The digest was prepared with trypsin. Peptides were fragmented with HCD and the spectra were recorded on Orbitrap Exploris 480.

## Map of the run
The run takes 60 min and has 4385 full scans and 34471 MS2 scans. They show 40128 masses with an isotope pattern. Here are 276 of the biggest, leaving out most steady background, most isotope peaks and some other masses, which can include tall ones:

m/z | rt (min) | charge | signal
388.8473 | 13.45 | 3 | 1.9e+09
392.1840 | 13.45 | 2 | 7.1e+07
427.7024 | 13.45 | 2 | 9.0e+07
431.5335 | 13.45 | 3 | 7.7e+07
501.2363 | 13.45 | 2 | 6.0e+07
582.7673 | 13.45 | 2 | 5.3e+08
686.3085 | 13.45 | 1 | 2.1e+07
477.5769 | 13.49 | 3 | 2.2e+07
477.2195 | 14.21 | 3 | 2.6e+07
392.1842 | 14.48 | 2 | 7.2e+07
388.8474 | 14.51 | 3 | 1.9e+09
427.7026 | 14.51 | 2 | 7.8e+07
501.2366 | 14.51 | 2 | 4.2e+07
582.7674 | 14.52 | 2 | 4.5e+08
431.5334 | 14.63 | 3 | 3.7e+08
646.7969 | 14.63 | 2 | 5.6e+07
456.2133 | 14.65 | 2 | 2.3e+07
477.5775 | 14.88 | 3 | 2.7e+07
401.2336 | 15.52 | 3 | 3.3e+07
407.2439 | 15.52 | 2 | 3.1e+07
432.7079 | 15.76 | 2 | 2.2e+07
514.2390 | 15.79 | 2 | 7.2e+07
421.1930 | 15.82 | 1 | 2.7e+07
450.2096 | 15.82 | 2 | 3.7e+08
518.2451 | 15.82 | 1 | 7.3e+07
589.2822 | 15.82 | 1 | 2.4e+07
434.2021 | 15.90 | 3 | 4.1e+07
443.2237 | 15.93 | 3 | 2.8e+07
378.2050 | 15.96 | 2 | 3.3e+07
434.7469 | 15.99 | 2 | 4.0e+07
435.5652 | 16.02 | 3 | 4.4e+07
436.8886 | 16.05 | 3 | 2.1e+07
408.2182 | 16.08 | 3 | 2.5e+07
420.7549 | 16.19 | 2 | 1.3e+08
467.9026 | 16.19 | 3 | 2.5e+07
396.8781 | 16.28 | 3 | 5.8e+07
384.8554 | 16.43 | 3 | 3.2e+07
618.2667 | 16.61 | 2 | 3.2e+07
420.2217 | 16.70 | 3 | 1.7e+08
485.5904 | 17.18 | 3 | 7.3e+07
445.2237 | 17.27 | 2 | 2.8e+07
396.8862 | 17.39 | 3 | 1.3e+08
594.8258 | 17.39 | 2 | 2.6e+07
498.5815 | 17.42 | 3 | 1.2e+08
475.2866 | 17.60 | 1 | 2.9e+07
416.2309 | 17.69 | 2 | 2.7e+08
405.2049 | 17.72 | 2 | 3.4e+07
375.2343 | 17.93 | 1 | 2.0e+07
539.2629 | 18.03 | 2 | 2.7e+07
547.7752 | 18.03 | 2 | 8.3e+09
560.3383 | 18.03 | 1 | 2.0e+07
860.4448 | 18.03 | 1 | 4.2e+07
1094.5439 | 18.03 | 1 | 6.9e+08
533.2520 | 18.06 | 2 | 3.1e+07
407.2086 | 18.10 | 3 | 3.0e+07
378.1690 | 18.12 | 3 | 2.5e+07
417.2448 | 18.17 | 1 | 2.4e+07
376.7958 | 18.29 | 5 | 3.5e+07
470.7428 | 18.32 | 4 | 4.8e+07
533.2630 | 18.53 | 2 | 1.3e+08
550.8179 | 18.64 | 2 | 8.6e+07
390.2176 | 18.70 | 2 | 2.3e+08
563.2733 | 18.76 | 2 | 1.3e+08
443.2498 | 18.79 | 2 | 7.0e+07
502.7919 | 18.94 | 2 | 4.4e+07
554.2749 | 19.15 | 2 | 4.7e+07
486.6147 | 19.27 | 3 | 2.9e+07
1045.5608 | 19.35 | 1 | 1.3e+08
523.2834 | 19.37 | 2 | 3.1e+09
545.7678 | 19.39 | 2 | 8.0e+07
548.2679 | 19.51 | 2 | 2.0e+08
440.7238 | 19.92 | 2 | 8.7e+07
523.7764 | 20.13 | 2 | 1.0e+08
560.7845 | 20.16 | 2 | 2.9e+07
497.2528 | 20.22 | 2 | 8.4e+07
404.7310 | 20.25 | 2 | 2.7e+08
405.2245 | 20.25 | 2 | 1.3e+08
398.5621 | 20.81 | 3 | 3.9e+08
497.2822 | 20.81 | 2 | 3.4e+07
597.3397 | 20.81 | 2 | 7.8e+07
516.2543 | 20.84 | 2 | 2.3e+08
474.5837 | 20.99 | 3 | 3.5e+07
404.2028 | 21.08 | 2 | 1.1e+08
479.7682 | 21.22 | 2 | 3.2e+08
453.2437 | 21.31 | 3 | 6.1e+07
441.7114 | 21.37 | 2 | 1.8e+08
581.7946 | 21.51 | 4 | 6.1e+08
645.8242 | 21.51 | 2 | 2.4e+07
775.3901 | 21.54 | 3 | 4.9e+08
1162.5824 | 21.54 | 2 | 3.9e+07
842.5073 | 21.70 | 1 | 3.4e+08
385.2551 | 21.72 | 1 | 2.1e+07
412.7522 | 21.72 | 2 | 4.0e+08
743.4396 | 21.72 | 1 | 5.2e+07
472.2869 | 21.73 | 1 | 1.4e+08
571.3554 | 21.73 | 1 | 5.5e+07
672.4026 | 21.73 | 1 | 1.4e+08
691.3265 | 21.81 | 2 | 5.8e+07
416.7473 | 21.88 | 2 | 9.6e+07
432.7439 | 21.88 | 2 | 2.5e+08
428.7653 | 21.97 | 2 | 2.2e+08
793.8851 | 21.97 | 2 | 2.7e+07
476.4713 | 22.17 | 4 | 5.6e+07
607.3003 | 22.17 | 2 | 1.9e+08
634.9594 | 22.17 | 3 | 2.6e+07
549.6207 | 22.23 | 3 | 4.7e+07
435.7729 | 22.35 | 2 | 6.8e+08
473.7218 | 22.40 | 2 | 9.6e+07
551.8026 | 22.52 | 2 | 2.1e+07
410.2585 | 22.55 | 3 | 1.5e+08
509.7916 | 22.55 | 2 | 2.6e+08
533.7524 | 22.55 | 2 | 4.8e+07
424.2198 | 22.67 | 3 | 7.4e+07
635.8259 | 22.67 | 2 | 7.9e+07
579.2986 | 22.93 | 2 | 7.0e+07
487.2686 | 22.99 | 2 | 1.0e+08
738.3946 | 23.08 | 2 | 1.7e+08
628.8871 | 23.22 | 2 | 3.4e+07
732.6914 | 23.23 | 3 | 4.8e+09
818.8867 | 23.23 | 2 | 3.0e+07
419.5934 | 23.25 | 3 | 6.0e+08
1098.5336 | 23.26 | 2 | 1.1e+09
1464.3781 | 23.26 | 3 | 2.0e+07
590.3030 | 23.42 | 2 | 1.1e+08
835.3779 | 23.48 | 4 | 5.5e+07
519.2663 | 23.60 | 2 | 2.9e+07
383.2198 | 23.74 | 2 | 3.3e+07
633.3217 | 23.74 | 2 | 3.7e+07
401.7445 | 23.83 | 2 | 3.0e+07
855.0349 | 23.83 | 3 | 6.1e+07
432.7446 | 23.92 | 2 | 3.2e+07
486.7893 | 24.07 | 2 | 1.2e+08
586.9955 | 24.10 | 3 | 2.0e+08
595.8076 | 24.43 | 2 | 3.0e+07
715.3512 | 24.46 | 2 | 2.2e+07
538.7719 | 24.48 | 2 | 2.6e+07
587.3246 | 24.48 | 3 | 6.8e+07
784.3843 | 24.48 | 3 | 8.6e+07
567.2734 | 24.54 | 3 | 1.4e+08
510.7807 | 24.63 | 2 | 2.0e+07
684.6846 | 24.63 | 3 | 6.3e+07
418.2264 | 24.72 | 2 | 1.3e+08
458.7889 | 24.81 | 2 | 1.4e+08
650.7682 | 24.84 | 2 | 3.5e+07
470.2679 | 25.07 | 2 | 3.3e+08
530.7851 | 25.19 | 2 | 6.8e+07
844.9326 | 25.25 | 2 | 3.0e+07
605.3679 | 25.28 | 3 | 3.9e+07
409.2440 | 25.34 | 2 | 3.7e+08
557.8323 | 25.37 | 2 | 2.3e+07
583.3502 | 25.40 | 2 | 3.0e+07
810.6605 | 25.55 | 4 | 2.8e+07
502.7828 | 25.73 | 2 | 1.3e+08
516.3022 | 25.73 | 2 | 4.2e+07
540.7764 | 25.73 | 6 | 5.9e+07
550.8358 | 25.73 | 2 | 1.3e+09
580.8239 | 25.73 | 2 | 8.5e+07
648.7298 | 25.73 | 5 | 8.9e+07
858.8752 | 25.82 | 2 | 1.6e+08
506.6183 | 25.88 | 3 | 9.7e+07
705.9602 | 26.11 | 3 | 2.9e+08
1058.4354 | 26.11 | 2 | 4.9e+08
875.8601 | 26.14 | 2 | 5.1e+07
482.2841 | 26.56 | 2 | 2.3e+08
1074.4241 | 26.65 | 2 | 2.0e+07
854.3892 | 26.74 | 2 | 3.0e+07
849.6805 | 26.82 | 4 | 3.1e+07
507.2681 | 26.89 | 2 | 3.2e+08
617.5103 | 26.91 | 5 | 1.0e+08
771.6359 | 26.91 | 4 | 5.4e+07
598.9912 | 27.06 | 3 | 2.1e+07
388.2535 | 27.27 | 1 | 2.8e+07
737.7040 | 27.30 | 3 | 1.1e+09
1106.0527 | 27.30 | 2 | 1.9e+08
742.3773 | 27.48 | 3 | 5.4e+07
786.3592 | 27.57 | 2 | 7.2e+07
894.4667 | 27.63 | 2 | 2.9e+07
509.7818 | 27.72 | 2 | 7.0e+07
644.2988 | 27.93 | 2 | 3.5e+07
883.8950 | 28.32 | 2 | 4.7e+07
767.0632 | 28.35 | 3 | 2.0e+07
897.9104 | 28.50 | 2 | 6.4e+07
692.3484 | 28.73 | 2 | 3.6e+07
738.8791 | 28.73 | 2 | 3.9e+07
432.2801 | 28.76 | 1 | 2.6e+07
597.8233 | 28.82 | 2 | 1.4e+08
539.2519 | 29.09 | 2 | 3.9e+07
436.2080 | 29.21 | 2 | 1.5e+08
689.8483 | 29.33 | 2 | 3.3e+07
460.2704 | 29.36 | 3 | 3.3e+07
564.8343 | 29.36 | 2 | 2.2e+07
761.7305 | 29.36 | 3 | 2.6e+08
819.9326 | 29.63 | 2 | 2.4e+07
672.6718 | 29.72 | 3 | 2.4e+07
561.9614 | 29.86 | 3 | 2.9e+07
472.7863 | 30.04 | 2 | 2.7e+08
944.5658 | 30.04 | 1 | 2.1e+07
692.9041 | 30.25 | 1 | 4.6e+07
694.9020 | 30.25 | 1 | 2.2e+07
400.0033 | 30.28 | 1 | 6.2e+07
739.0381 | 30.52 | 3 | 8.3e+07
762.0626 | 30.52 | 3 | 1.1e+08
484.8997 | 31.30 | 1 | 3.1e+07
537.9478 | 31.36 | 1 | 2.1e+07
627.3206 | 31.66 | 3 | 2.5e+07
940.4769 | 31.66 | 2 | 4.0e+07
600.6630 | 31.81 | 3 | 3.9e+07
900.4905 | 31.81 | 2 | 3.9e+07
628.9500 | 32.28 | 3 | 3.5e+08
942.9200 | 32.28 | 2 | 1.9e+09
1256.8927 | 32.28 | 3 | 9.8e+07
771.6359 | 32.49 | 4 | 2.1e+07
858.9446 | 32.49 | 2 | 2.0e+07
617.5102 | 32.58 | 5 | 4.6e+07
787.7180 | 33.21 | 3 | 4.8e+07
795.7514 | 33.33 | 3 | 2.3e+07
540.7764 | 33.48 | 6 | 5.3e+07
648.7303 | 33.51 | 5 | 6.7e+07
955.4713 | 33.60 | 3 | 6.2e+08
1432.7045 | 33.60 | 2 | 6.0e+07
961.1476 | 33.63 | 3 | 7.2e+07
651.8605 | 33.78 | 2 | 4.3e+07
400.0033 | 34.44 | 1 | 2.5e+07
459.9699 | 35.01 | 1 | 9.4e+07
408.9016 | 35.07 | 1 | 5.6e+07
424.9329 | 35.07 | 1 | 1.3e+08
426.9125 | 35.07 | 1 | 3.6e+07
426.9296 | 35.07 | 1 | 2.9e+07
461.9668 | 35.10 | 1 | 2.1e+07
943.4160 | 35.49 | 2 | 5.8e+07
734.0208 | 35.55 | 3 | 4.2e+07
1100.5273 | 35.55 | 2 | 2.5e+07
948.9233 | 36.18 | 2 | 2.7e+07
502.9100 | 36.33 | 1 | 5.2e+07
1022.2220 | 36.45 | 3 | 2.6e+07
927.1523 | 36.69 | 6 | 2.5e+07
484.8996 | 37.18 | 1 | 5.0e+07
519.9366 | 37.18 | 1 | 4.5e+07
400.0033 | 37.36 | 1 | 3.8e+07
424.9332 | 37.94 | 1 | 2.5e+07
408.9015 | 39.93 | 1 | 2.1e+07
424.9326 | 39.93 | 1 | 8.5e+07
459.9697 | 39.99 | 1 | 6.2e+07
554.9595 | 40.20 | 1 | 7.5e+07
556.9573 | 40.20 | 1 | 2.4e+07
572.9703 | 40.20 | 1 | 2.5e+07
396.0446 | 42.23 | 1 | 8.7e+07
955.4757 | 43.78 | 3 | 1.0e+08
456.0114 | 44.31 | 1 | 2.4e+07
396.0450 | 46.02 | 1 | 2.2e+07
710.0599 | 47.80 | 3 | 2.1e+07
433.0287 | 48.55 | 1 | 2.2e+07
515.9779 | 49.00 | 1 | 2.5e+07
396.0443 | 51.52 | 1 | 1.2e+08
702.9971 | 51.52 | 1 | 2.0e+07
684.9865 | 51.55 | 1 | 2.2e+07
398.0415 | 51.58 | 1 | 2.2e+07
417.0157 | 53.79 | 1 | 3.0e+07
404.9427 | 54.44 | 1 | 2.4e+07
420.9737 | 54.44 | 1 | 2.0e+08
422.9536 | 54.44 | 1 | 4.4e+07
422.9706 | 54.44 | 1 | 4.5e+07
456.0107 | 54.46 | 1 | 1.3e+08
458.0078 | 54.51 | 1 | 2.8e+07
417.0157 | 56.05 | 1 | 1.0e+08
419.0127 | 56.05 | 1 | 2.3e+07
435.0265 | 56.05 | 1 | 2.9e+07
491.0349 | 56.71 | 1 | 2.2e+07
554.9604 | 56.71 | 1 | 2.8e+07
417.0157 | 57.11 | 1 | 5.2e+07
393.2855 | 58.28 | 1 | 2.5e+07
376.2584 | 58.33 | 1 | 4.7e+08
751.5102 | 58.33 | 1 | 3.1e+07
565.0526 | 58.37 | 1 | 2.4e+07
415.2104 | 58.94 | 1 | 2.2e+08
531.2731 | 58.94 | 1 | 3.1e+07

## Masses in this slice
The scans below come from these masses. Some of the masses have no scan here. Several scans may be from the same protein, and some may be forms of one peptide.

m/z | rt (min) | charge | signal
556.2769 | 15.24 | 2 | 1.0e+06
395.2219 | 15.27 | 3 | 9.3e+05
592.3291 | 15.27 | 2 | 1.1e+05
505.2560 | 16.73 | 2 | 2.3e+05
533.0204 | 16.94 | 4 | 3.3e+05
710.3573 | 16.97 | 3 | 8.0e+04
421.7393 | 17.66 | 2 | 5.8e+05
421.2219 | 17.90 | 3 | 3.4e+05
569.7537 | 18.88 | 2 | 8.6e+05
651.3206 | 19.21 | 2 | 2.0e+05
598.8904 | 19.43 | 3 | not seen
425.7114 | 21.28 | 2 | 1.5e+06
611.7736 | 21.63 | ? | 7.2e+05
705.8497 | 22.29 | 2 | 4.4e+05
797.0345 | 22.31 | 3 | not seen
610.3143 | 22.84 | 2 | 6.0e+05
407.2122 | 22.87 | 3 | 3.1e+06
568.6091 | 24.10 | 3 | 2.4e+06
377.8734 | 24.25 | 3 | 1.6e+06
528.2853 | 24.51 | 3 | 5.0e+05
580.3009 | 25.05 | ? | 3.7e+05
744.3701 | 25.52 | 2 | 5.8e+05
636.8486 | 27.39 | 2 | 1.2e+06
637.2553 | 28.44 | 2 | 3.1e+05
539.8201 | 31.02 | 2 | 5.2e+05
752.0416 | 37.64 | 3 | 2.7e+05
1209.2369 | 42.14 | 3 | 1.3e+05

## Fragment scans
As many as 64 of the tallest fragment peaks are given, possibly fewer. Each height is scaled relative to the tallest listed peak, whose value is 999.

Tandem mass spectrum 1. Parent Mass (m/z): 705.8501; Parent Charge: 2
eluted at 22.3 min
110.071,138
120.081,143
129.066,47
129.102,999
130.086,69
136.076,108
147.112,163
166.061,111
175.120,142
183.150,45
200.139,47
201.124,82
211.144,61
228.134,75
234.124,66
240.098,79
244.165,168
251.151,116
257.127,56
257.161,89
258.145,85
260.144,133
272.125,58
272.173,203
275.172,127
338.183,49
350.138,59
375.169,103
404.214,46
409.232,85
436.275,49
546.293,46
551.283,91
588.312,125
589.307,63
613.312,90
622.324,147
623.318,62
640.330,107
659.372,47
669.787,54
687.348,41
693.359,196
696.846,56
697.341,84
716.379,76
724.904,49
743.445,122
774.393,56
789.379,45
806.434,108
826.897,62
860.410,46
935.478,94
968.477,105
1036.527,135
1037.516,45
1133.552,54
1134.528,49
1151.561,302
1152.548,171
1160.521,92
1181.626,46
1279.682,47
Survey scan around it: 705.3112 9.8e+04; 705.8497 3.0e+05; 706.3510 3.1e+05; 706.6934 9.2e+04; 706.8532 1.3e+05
Best candidate: MKDTELAAFEQK (99%)
Fragment matches: imm(F) at 120.081 | y1-H2O at 129.102 | y1-NH3 at 130.086 | y1 at 147.112 | y2-H2O at 257.161 | y2-NH3 at 258.145 | b2 at 260.144 | y2 at 275.172 | y6-H2O++ at 338.183 | b3 at 375.169 | y3 at 404.214 | y4 at 551.283 | y5 at 622.324 | y11++ at 640.330 | y6 at 693.359 | precursor-H2O++ at 696.846 | precursor-NH3++ at 697.341 | b7 at 789.379 | y7 at 806.434 | b8 at 860.410 | y8 at 935.478 | y9 at 1036.527 | y10-H2O at 1133.552 | y10-NH3 at 1134.528 | y10 at 1151.561

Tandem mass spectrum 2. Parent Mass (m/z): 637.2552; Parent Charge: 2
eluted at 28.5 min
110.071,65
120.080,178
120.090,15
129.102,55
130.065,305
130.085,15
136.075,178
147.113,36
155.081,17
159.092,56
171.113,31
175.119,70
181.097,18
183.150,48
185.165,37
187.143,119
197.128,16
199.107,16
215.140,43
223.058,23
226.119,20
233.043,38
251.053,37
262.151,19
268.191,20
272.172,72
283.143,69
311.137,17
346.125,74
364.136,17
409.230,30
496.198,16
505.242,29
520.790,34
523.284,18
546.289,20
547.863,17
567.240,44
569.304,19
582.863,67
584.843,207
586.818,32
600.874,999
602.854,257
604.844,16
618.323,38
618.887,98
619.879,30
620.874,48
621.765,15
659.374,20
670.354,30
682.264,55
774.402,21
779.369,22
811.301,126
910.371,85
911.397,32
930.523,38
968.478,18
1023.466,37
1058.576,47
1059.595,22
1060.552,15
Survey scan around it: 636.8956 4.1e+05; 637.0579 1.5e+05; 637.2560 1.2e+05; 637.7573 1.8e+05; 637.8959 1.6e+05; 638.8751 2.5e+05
Best candidate: C(+45.99)TLVEDAC(+45.99)ATR (90%)
Fragment matches: y1 at 175.119 | a2 at 223.058 | b2-H2O at 233.043 | b2 at 251.053 | b3-H2O at 346.125 | b3 at 364.136 | y4 at 496.198 | y5 at 567.240 | y6 at 682.264 | y7 at 811.301 | y8 at 910.371 | y9 at 1023.466

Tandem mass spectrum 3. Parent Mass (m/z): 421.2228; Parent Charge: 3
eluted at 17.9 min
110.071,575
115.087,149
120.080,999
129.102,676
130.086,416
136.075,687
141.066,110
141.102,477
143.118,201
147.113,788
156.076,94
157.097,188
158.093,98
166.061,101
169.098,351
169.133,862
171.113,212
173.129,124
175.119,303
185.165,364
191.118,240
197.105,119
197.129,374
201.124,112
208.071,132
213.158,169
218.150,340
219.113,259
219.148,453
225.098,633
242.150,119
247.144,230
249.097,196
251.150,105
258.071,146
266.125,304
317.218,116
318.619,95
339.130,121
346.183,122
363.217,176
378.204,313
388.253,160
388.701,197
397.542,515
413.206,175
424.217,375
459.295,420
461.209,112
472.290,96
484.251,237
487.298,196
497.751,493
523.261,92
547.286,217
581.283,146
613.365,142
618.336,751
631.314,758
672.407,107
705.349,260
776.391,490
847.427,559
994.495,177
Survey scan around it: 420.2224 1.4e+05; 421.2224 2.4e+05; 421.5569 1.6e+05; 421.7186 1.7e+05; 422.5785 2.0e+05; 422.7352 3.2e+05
Best candidate: APVFAAGDRTEK (99%)
Fragment matches: imm(F) at 120.080 | y1-H2O at 129.102 | y1-NH3 at 130.086 | a2 at 141.102 | y1 at 147.113 | b2 at 169.098 | y7++ at 388.701 | y11+++ at 397.542 | y8++ at 424.217 | y9++ at 497.751 | y10++ at 547.286 | y6 at 705.349 | y7 at 776.391 | y8 at 847.427 | y9 at 994.495

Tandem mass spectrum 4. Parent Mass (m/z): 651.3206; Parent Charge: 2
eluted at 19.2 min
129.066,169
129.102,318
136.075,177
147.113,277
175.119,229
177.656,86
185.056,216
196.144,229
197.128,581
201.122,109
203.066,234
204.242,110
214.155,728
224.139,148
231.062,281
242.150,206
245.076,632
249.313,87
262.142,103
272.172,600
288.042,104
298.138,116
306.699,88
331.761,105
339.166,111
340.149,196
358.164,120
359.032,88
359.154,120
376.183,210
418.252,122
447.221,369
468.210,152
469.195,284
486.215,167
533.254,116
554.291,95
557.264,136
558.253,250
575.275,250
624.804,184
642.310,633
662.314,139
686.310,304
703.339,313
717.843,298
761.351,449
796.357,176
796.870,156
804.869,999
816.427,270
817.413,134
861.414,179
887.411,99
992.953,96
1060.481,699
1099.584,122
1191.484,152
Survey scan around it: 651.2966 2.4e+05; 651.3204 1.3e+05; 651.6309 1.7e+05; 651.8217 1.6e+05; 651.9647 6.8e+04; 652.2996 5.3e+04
Best candidate: QIDELQQANDK (99%)
Fragment matches: y1-H2O at 129.102 | y1 at 147.113 | a2 at 214.155 | b2-H2O at 224.139 | b2 at 242.150 | internal-DE at 245.076 | y2 at 262.142 | b3-H2O at 339.166 | b3-NH3 at 340.149 | internal-IDE at 358.164 | y3-NH3 at 359.154 | y3 at 376.183 | y4 at 447.221 | b4-H2O at 468.210 | b4-NH3 at 469.195 | b4 at 486.215 | y5-H2O at 557.264 | y5-NH3 at 558.253 | y5 at 575.275 | precursor-H2O++ at 642.310 | y6-NH3 at 686.310 | y6 at 703.339 | y7 at 816.427 | y9 at 1060.481

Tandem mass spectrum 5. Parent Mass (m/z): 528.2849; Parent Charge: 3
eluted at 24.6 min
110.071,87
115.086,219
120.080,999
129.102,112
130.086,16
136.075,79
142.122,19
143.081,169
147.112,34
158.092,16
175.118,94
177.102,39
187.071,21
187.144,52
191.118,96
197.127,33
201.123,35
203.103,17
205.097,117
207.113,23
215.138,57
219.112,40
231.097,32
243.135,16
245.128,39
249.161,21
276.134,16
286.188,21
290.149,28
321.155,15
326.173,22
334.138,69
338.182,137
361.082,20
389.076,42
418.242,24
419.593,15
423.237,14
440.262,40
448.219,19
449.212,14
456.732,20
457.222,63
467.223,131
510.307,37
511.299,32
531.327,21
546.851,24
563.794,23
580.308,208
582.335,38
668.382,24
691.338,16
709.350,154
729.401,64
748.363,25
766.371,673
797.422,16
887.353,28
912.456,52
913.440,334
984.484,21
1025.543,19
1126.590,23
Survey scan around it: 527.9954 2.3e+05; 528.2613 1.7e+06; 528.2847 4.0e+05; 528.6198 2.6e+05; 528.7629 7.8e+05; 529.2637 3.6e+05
Best candidate: ITELTIDEHLTAAR (90%)
Fragment matches: imm(H) at 110.071 | y1-NH3 at 158.092 | y1 at 175.118 | a2 at 187.144 | b2-H2O at 197.127 | b2 at 215.138 | b3-H2O at 326.173 | y4 at 418.242 | y8-NH3++ at 448.219 | y8++ at 456.732 | y5 at 531.327 | y10++ at 563.794 | y6 at 668.382 | y7 at 797.422 | y8 at 912.456 | y9 at 1025.543 | y10 at 1126.590
Likely also present: AAFGEIEYR/2 at m/z 528.26, with b2 at 143.081 | b3 at 290.149 | y2 at 338.182 | y3 at 467.223 | y4 at 580.308 | y5 at 709.350 | y6 at 766.371 | y7 at 913.440 | y8 at 984.484

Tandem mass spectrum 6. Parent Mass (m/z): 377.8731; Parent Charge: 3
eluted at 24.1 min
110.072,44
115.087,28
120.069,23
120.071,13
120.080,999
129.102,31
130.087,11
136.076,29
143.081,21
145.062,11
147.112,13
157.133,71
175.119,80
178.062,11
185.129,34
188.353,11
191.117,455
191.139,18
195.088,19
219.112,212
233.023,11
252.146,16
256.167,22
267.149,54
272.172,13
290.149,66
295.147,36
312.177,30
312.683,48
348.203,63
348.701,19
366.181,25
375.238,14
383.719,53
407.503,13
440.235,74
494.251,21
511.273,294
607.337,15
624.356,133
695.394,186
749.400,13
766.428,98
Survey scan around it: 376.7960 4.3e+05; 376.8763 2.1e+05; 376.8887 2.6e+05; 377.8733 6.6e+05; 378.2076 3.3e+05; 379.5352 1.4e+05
Best candidate: unknown

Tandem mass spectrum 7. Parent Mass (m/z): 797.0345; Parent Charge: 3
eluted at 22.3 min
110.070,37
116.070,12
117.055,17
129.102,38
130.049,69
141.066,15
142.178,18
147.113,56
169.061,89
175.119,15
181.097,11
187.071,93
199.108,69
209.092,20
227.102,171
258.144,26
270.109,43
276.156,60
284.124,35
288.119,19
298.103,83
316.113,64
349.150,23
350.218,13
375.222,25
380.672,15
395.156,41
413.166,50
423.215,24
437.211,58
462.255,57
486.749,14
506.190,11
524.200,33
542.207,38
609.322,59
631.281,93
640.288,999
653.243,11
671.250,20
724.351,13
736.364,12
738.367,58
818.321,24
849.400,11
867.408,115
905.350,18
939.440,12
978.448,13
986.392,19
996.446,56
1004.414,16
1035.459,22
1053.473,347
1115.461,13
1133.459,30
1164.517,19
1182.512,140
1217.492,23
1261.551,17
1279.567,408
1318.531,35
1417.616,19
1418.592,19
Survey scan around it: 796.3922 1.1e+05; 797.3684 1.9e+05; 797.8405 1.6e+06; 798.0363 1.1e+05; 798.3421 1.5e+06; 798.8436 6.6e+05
Best candidate: VLHEAEGHVVTC(+45.99)ETNTGEVYR (90%)
Fragment matches: imm(H) at 110.070 | y1 at 175.119 | b3 at 350.218 | b8++ at 437.211 | b9++ at 486.749 | y6 at 724.351 | b7 at 736.364 | y8 at 939.440 | y10 at 1217.492 | y11 at 1318.531 | y12 at 1417.616

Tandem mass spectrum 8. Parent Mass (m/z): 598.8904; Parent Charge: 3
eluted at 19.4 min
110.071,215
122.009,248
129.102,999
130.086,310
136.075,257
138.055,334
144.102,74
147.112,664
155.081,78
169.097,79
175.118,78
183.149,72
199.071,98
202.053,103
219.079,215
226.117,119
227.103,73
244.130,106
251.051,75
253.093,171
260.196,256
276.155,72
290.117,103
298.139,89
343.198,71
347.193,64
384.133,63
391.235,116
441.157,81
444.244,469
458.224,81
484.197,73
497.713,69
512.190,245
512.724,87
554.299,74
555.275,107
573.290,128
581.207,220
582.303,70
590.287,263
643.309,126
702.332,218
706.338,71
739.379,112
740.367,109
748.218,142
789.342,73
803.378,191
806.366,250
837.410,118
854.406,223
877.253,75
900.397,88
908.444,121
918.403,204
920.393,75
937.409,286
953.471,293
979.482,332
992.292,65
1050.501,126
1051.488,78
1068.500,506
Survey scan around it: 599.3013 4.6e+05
Best candidate: HDMGASC(+45.99)EDTEEPAEK (99%)
Fragment matches: imm(H) at 110.071 | y1-H2O at 129.102 | y1-NH3 at 130.086 | y1 at 147.112 | b2 at 253.093 | y2 at 276.155 | internal-EPA at 298.139 | y3 at 347.193 | b3 at 384.133 | b4 at 441.157 | y4 at 444.244 | a5 at 484.197 | b5 at 512.190 | y5-H2O at 555.275 | y5 at 573.290 | b6-H2O at 581.207 | y6 at 702.332 | b7 at 748.218 | y7 at 803.378 | y8-H2O at 900.397 | y8 at 918.403 | b9 at 992.292
Likely also present: KDVDNAYMIK/2 at m/z 598.80, with b2 at 244.130 | y2 at 260.196 | b3 at 343.198 | y3 at 391.235 | b4 at 458.224 | y4 at 554.299 | y6 at 739.379 | b7 at 806.366 | y7 at 854.406 | b8 at 937.409 | y8 at 953.471 | y9 at 1068.500

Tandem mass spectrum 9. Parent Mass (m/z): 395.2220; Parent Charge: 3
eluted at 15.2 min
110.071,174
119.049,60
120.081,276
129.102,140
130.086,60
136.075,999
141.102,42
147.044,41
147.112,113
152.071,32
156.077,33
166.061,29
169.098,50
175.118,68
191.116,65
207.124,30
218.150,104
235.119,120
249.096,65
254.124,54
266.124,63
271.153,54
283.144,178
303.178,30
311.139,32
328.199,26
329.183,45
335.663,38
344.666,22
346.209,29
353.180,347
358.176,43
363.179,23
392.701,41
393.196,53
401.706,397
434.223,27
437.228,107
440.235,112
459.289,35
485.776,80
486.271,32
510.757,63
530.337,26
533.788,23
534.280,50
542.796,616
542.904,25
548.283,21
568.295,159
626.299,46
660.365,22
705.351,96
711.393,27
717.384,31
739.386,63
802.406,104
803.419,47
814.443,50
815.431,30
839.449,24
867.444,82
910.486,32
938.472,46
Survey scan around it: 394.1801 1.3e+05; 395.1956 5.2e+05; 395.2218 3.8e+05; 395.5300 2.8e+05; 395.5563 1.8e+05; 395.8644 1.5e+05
Best candidate: VNRPGGGSLQAK (99%)
Fragment matches: y1-H2O at 129.102 | y1-NH3 at 130.086 | y1 at 147.112 | y2 at 218.150 | y3-H2O at 328.199 | y3-NH3 at 329.183 | y3 at 346.209 | y4 at 459.289 | y10++ at 485.776 | b11-NH3++ at 510.757 | y11-H2O++ at 533.788 | y11-NH3++ at 534.280 | y11++ at 542.796 | y7 at 660.365 | y8 at 717.384 | y9 at 814.443

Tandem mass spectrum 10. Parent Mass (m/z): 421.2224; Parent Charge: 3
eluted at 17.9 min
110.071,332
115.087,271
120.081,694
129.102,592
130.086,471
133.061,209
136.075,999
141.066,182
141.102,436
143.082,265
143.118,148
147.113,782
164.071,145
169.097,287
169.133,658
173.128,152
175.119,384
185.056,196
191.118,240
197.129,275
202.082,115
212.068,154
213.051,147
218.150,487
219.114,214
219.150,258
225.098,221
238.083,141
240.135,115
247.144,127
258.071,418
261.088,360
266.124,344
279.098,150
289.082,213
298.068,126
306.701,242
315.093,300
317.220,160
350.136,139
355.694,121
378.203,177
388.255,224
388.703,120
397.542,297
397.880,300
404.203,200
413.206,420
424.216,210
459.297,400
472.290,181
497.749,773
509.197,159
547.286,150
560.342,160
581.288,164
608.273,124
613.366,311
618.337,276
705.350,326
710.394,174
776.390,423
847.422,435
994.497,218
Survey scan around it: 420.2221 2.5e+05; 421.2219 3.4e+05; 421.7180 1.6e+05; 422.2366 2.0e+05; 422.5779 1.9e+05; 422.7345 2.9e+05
Same precursor as scan 3 and at about the same time. Shared peaks include that scan's y7, y7++, y8, y8++, y9, y9++, y10++ and y11+++.
Best candidate: APVFAAGDRTEK (99%)
Fragment matches: imm(F) at 120.081 | y1-H2O at 129.102 | y1-NH3 at 130.086 | a2 at 141.102 | y1 at 147.113 | b2 at 169.097 | y7++ at 388.703 | y11+++ at 397.542 | y11+++ iso1 at 397.880 | y8++ at 424.216 | y9++ at 497.749 | y10++ at 547.286 | y6 at 705.350 | y7 at 776.390 | y8 at 847.422 | y9 at 994.497

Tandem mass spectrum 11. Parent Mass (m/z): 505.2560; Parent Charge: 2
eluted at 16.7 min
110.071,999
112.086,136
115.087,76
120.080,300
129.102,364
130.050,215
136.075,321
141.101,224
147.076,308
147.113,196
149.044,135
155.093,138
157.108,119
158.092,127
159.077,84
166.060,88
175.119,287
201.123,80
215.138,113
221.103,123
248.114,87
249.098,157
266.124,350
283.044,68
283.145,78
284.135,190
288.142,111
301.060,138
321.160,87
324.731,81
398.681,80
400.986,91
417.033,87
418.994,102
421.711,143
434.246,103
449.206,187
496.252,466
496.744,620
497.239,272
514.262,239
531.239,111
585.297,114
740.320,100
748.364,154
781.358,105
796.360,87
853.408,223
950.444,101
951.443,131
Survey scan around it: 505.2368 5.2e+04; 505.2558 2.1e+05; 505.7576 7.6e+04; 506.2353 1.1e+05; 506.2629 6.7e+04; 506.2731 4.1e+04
Best candidate: RIEDAYSR (99%)
Fragment matches: imm(R-NH3) at 112.086 | imm(Y) at 136.075 | y1-H2O at 157.108 | y1-NH3 at 158.092 | y1 at 175.119 | y4 at 496.252 | precursor-NH3++ at 496.744 | b4-NH3 at 497.239 | b4 at 514.262 | b5 at 585.297 | y6 at 740.320 | b6 at 748.364 | y7 at 853.408

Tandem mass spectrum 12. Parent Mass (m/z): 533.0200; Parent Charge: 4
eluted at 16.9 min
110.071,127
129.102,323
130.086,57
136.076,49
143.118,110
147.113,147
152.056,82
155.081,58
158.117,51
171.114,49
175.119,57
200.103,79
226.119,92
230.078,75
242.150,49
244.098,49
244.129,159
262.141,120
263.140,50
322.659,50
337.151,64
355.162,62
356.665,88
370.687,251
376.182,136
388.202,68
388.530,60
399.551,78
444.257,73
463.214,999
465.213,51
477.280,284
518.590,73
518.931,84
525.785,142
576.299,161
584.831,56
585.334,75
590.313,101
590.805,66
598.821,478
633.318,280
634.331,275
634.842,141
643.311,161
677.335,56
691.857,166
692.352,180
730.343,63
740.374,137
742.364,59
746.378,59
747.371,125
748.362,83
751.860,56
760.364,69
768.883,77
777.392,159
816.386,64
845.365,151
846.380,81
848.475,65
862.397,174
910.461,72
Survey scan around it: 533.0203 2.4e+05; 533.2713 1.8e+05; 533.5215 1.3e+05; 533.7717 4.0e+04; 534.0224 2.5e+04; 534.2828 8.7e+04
Best candidate: KDKRPSIQNEADNGLSNDK (99%)
Fragment matches: y1-H2O at 129.102 | y1-NH3 at 130.086 | internal-GL-CO at 143.118 | y1 at 147.113 | internal-GL at 171.114 | b2-H2O at 226.119 | internal-DN at 230.078 | internal-IQ at 242.150 | b2 at 244.129 | y2 at 262.141 | y3 at 376.182 | b10+++ at 399.551 | y4 at 463.214 | b8++ at 477.280 | b14+++ at 518.590 | b9-NH3++ at 525.785 | y5 at 576.299 | b10-NH3++ at 590.313 | b10++ at 598.821 | y6 at 633.318 | b11++ at 634.331 | b12++ at 691.857 | b12++ iso1 at 692.352 | y7-NH3 at 730.343 | b13-NH3++ at 740.374 | y7 at 747.371 | b14-NH3++ at 768.883 | b14++ at 777.392 | y8-NH3 at 845.365 | y8 at 862.397

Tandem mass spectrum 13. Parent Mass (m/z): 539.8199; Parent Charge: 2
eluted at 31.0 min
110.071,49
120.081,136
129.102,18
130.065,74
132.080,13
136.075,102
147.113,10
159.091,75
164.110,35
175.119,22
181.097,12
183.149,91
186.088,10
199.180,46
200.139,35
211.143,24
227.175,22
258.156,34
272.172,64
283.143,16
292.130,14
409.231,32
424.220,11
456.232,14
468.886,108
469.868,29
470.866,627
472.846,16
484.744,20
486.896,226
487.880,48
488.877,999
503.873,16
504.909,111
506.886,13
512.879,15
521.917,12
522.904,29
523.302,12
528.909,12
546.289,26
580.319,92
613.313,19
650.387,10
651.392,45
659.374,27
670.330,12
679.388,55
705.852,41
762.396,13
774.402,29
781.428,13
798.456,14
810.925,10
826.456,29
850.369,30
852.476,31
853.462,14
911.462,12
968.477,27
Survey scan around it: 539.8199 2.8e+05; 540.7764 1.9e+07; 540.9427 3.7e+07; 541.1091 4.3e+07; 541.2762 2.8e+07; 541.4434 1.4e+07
Best candidate: LLAMLLNYK (90%)
Fragment matches: y1-H2O at 129.102 | imm(Y) at 136.075 | y1 at 147.113 | a2 at 199.180 | b2 at 227.175 | y3 at 424.220 | y5 at 650.387 | y6 at 781.428

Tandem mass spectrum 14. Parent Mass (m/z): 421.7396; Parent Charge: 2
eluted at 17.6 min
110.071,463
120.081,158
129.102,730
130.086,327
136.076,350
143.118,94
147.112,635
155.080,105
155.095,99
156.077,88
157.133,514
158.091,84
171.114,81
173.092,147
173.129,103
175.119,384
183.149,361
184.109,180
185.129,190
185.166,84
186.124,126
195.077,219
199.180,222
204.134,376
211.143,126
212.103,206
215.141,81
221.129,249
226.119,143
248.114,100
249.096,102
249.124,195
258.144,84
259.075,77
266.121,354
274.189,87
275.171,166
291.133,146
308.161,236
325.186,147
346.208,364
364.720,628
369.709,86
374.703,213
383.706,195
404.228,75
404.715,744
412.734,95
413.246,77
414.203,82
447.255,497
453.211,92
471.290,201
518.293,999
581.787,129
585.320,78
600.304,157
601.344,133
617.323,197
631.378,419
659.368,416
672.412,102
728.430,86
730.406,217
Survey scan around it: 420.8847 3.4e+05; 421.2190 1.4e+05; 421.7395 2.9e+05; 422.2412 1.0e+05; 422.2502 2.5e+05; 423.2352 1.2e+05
Best candidate: NPLATAAGK (99%)
Fragment matches: y1-H2O at 129.102 | y1-NH3 at 130.086 | y1 at 147.112 | a2 at 184.109 | y2-H2O at 186.124 | b2-NH3 at 195.077 | y2 at 204.134 | b2 at 212.103 | y3-NH3 at 258.144 | y3 at 275.171 | b3-NH3 at 308.161 | b3 at 325.186 | y4 at 346.208 | y8++ at 364.720 | precursor-H2O++ at 412.734 | y5 at 447.255 | y6 at 518.293 | y7 at 631.378 | y8 at 728.430

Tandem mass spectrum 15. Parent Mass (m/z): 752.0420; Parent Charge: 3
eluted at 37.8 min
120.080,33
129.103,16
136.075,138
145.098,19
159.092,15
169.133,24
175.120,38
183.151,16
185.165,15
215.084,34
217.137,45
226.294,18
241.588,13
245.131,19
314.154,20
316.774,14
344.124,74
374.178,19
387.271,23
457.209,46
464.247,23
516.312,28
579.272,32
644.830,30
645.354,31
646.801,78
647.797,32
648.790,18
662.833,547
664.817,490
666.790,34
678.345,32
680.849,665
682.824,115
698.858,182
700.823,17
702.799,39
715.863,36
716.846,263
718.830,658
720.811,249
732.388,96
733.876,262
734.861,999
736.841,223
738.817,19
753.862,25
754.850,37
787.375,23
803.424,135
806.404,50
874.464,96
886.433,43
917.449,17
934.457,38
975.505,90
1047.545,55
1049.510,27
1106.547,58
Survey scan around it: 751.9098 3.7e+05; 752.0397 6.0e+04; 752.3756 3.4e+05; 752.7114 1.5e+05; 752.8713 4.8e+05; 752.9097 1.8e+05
Best candidate: LMENGIEVYVMTAASEELVR (90%)
Fragment matches: imm(Y) at 136.075 | y1 at 175.120 | a2 at 217.137 | b2 at 245.131 | b3 at 374.178 | y3 at 387.271 | y4 at 516.312 | y5 at 645.354 | y6 at 732.388 | b7 at 787.375 | y7 at 803.424 | y8 at 874.464 | b8 at 886.433 | y9 at 975.505 | b9 at 1049.510 | y10 at 1106.547

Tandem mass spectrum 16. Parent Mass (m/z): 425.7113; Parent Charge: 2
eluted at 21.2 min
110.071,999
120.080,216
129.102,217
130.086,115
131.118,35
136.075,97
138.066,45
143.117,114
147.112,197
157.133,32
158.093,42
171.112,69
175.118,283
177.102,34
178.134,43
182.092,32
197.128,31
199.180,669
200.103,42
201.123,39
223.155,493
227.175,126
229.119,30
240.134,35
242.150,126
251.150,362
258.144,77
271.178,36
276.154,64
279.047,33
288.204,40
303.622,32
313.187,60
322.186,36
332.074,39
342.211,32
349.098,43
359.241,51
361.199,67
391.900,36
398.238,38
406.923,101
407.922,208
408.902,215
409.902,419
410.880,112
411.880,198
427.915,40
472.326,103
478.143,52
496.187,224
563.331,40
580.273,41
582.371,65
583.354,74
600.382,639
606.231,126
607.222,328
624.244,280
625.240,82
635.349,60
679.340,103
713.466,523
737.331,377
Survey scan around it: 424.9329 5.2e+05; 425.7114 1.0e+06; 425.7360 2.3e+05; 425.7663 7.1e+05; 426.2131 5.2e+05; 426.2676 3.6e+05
Best candidate: ILQAC(+45.99)EK (98%)
Fragment matches: y1-H2O at 129.102 | y1-NH3 at 130.086 | y1 at 147.112 | a2 at 199.180 | b2 at 227.175 | y2-H2O at 258.144 | y2 at 276.154 | y5-H2O++ at 303.622 | internal-LQA at 313.187 | internal-QAC(+45.99) at 349.098 | internal-QAC(+45.99)E at 478.143 | y4 at 496.187 | y5-H2O at 606.231 | y5-NH3 at 607.222 | y5 at 624.244 | y6 at 737.331

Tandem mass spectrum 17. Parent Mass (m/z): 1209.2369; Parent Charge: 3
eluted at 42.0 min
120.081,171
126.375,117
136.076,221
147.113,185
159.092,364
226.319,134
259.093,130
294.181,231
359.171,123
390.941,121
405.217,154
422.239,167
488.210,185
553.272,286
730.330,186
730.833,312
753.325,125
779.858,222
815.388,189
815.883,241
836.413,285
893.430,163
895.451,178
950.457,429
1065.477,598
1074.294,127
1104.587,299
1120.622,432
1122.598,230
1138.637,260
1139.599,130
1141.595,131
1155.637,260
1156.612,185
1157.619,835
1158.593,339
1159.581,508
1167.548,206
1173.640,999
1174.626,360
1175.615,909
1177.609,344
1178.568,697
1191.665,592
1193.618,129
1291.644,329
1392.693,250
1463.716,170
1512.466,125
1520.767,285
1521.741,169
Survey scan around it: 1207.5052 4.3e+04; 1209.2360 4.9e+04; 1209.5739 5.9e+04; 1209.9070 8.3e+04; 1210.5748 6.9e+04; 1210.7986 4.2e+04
Best candidate: FTEGAFKEWAYEVAAEEFGATLLDGGPWMQFK (99%)
Fragment matches: imm(F) at 120.081 | imm(Y) at 136.076 | y1 at 147.113 | imm(W) at 159.092 | internal-EE at 259.093 | y2 at 294.181 | y3-NH3 at 405.217 | y3 at 422.239 | b5-H2O at 488.210 | y4 at 553.272 | b12++ at 730.330 | b12++ iso1 at 730.833 | b13++ at 779.858 | b14++ at 815.388 | b14++ iso1 at 815.883 | y6 at 836.413 | y7 at 893.430 | y8 at 950.457 | y9 at 1065.477 | b10 at 1167.548 | y10 at 1178.568 | y11 at 1291.644 | y12 at 1392.693 | y13 at 1463.716 | y14 at 1520.767

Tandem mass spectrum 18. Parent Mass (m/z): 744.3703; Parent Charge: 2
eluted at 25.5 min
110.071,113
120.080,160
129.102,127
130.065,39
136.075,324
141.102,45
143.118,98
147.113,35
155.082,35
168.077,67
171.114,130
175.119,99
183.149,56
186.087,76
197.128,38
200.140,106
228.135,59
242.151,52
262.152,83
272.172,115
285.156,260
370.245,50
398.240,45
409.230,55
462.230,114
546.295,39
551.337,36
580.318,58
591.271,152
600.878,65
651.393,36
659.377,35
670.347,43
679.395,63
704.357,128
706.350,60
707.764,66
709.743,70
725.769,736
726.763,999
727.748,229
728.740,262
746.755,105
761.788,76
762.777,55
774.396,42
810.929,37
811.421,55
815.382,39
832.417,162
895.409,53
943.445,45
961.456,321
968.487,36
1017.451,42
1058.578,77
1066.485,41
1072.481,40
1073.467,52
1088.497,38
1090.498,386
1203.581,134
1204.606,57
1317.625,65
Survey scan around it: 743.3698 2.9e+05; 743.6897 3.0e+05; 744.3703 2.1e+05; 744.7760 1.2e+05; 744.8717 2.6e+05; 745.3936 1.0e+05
Best candidate: VANLEEQLEAESR (99%)
Fragment matches: a2 at 143.118 | b2 at 171.114 | y1 at 175.119 | y2 at 262.152 | b3 at 285.156 | a4 at 370.245 | b4 at 398.240 | y4 at 462.230 | y5 at 591.271 | y6 at 704.357 | y7-NH3 at 815.382 | y7 at 832.417 | y8-H2O at 943.445 | y8 at 961.456 | y9-H2O at 1072.481 | y9-NH3 at 1073.467 | y9 at 1090.498 | y10 at 1203.581 | y11 at 1317.625

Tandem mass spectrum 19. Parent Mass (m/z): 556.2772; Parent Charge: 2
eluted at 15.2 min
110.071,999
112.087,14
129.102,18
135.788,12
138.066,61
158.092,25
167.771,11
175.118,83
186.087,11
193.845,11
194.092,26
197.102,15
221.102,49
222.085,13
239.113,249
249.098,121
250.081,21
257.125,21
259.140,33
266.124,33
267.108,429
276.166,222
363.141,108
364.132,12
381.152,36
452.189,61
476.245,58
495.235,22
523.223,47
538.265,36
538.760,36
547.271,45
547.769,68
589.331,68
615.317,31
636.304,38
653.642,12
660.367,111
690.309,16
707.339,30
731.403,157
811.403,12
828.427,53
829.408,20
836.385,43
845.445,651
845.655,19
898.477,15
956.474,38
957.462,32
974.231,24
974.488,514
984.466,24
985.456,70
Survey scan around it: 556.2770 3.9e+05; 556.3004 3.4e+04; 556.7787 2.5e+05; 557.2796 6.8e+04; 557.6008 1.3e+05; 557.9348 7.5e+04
Best candidate: HENAALAETR (99%)
Fragment matches: imm(H) at 110.071 | imm(R-NH3) at 112.087 | y1-NH3 at 158.092 | y1 at 175.118 | internal-NA at 186.087 | a2 at 239.113 | b2-H2O at 249.098 | internal-NAA at 257.125 | y2-NH3 at 259.140 | b2 at 267.108 | y2 at 276.166 | b3-H2O at 363.141 | b3 at 381.152 | b4 at 452.189 | y4 at 476.245 | b5 at 523.223 | precursor-H2O++ at 547.271 | precursor-NH3++ at 547.769 | y5 at 589.331 | b6 at 636.304 | y6 at 660.367 | b7-NH3 at 690.309 | b7 at 707.339 | y7 at 731.403 | y8-NH3 at 828.427 | b8 at 836.385 | y8 at 845.445 | y9-H2O at 956.474 | y9-NH3 at 957.462 | y9 at 974.488

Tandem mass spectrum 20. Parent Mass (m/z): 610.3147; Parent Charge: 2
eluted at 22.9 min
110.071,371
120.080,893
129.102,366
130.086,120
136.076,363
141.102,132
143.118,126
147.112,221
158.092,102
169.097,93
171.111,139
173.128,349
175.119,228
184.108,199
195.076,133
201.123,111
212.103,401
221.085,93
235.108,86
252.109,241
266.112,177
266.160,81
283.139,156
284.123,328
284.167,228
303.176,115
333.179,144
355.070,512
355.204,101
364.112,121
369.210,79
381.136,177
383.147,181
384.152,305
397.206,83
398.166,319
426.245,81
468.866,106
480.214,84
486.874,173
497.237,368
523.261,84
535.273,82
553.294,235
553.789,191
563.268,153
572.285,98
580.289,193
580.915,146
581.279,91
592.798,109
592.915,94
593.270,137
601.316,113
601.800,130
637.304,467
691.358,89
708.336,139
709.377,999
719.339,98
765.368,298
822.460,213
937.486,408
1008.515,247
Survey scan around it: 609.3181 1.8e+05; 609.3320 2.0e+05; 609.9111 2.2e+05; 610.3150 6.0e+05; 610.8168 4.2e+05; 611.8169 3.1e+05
Best candidate: NPADLPWAAHK (99%)
Fragment matches: imm(H) at 110.071 | y1-H2O at 129.102 | y1-NH3 at 130.086 | y1 at 147.112 | a2 at 184.108 | b2-NH3 at 195.076 | b2 at 212.103 | b3-NH3 at 266.112 | y2-H2O at 266.160 | b3 at 283.139 | internal-PAD at 284.123 | y2 at 284.167 | y3 at 355.204 | b4-NH3 at 381.136 | internal-PADL at 397.206 | b4 at 398.166 | y4 at 426.245 | y10++ at 553.294 | internal-PWAAH at 563.268 | precursor-H2O++ at 601.316 | precursor-NH3++ at 601.800 | y6 at 709.377 | y7 at 822.460 | y8 at 937.486 | y9 at 1008.515

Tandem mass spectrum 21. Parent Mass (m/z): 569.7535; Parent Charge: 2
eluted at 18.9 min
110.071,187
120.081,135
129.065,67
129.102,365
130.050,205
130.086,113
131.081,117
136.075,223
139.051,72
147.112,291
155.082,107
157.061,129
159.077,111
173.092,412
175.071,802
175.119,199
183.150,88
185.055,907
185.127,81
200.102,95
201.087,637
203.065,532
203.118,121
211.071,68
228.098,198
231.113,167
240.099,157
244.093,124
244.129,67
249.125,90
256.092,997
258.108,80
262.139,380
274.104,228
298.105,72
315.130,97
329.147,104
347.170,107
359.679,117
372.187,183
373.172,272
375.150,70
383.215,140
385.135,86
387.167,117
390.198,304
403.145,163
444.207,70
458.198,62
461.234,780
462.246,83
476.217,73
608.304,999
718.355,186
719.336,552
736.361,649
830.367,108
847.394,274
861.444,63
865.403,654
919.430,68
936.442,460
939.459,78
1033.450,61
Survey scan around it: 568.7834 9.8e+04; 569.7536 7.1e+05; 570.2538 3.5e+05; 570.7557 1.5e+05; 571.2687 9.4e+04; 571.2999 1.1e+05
Best candidate: DSAEQFAQDK (99%)
Fragment matches: imm(F) at 120.081 | y1-H2O at 129.102 | y1-NH3 at 130.086 | internal-SA-CO at 131.081 | y1 at 147.112 | internal-SA at 159.077 | internal-AE-CO at 173.092 | a2 at 175.071 | b2-H2O at 185.055 | internal-AQ at 200.102 | internal-AE at 201.087 | b2 at 203.065 | internal-EQ-H2O at 240.099 | internal-QD at 244.093 | y2-H2O at 244.129 | b3-H2O at 256.092 | internal-EQ at 258.108 | y2 at 262.139 | b3 at 274.104 | internal-AQD at 315.130 | internal-AEQ at 329.147 | internal-QFA at 347.170 | y6-H2O++ at 359.679 | y3-H2O at 372.187 | y3-NH3 at 373.172 | a4 at 375.150 | b4-H2O at 385.135 | y3 at 390.198 | b4 at 403.145 | y4-NH3 at 444.207 | y4 at 461.234 | y5 at 608.304 | y6-H2O at 718.355 | y6-NH3 at 719.336 | y6 at 736.361 | y7-H2O at 847.394 | y7 at 865.403 | y8 at 936.442

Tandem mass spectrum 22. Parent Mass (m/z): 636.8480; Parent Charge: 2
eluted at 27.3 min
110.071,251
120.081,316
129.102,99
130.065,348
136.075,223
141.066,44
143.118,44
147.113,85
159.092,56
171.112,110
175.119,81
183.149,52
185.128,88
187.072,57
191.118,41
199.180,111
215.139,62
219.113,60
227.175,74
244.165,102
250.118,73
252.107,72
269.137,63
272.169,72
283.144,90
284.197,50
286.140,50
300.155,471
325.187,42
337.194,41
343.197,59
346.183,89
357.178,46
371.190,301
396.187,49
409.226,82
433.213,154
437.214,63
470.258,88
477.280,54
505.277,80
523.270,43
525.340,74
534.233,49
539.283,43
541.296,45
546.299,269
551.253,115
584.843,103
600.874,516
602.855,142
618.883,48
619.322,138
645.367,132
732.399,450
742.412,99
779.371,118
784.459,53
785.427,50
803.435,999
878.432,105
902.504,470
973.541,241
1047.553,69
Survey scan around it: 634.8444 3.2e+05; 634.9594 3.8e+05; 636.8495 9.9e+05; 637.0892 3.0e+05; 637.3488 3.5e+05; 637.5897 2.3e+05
Best candidate: ADLAVASVLSGNR (99%)
Fragment matches: internal-AV-CO at 143.118 | internal-AV at 171.112 | y1 at 175.119 | internal-LA at 185.128 | b2 at 187.072 | internal-LAV at 284.197 | b3 at 300.155 | a4 at 343.197 | y3 at 346.183 | b4 at 371.190 | y4 at 433.213 | b5 at 470.258 | b6 at 541.296 | y5 at 546.299 | y6 at 645.367 | y7 at 732.399 | y8-H2O at 785.427 | y8 at 803.435 | y9 at 902.504 | y10 at 973.541

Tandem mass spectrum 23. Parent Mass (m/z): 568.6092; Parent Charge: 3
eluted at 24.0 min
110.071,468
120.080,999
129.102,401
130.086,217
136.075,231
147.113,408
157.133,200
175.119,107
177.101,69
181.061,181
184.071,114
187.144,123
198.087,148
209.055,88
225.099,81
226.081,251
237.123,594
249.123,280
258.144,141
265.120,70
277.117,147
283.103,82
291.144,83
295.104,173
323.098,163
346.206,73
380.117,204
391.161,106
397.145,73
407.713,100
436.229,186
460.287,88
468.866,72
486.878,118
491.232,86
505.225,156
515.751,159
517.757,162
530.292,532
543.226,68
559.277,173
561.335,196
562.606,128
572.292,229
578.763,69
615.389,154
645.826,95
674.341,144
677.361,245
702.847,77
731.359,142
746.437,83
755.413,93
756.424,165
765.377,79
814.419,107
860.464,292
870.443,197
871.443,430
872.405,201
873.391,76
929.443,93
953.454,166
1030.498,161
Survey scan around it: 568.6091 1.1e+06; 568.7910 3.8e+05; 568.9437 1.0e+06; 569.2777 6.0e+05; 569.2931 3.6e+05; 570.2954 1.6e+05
Best candidate: QNGGGFLTDHFPSAQK (99%)
Fragment matches: imm(H) at 110.071 | imm(F) at 120.080 | y1-H2O at 129.102 | y1-NH3 at 130.086 | y1 at 147.113 | b2-H2O at 225.099 | b2-NH3 at 226.081 | y2-NH3 at 258.144 | b3-NH3 at 283.103 | y3 at 346.206 | b5-NH3 at 397.145 | y7++ at 407.713 | b10-H2O++ at 505.225 | y9++ at 515.751 | y5 at 530.292 | b6-H2O at 543.226 | precursor-H2O+++ at 562.606 | y10++ at 572.292 | b11-H2O++ at 578.763 | y11++ at 645.826 | y12++ at 674.341 | y6 at 677.361 | y13++ at 702.847 | y14++ at 731.359 | y7 at 814.419 | y8 at 929.443 | y9 at 1030.498

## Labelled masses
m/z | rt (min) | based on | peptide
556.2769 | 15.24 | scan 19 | HENAALAETR
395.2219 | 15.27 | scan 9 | VNRPGGGSLQAK
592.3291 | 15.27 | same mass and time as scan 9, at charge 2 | VNRPGGGSLQAK
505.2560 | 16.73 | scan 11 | RIEDAYSR
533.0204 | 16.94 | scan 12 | KDKRPSIQNEADNGLSNDK
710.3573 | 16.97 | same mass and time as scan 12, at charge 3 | KDKRPSIQNEADNGLSNDK
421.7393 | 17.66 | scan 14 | NPLATAAGK
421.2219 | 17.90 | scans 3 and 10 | APVFAAGDRTEK
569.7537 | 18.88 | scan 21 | DSAEQFAQDK
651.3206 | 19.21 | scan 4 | QIDELQQANDK
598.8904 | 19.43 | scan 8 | HDMGASC(+45.99)EDTEEPAEK
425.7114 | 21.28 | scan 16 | ILQAC(+45.99)EK
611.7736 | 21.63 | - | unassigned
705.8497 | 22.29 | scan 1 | MKDTELAAFEQK
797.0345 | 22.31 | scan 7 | VLHEAEGHVVTC(+45.99)ETNTGEVYR
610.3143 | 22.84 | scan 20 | NPADLPWAAHK
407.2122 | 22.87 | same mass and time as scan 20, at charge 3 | NPADLPWAAHK
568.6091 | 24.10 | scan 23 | QNGGGFLTDHFPSAQK
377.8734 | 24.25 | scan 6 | unassigned
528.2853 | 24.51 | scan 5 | ITELTIDEHLTAAR
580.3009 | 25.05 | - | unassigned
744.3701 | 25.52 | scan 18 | VANLEEQLEAESR
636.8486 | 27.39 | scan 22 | ADLAVASVLSGNR
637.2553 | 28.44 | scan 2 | C(+45.99)TLVEDAC(+45.99)ATR
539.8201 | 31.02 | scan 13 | LLAMLLNYK
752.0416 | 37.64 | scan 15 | LMENGIEVYVMTAASEELVR
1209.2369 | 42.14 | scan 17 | FTEGAFKEWAYEVAAEEFGATLLDGGPWMQFK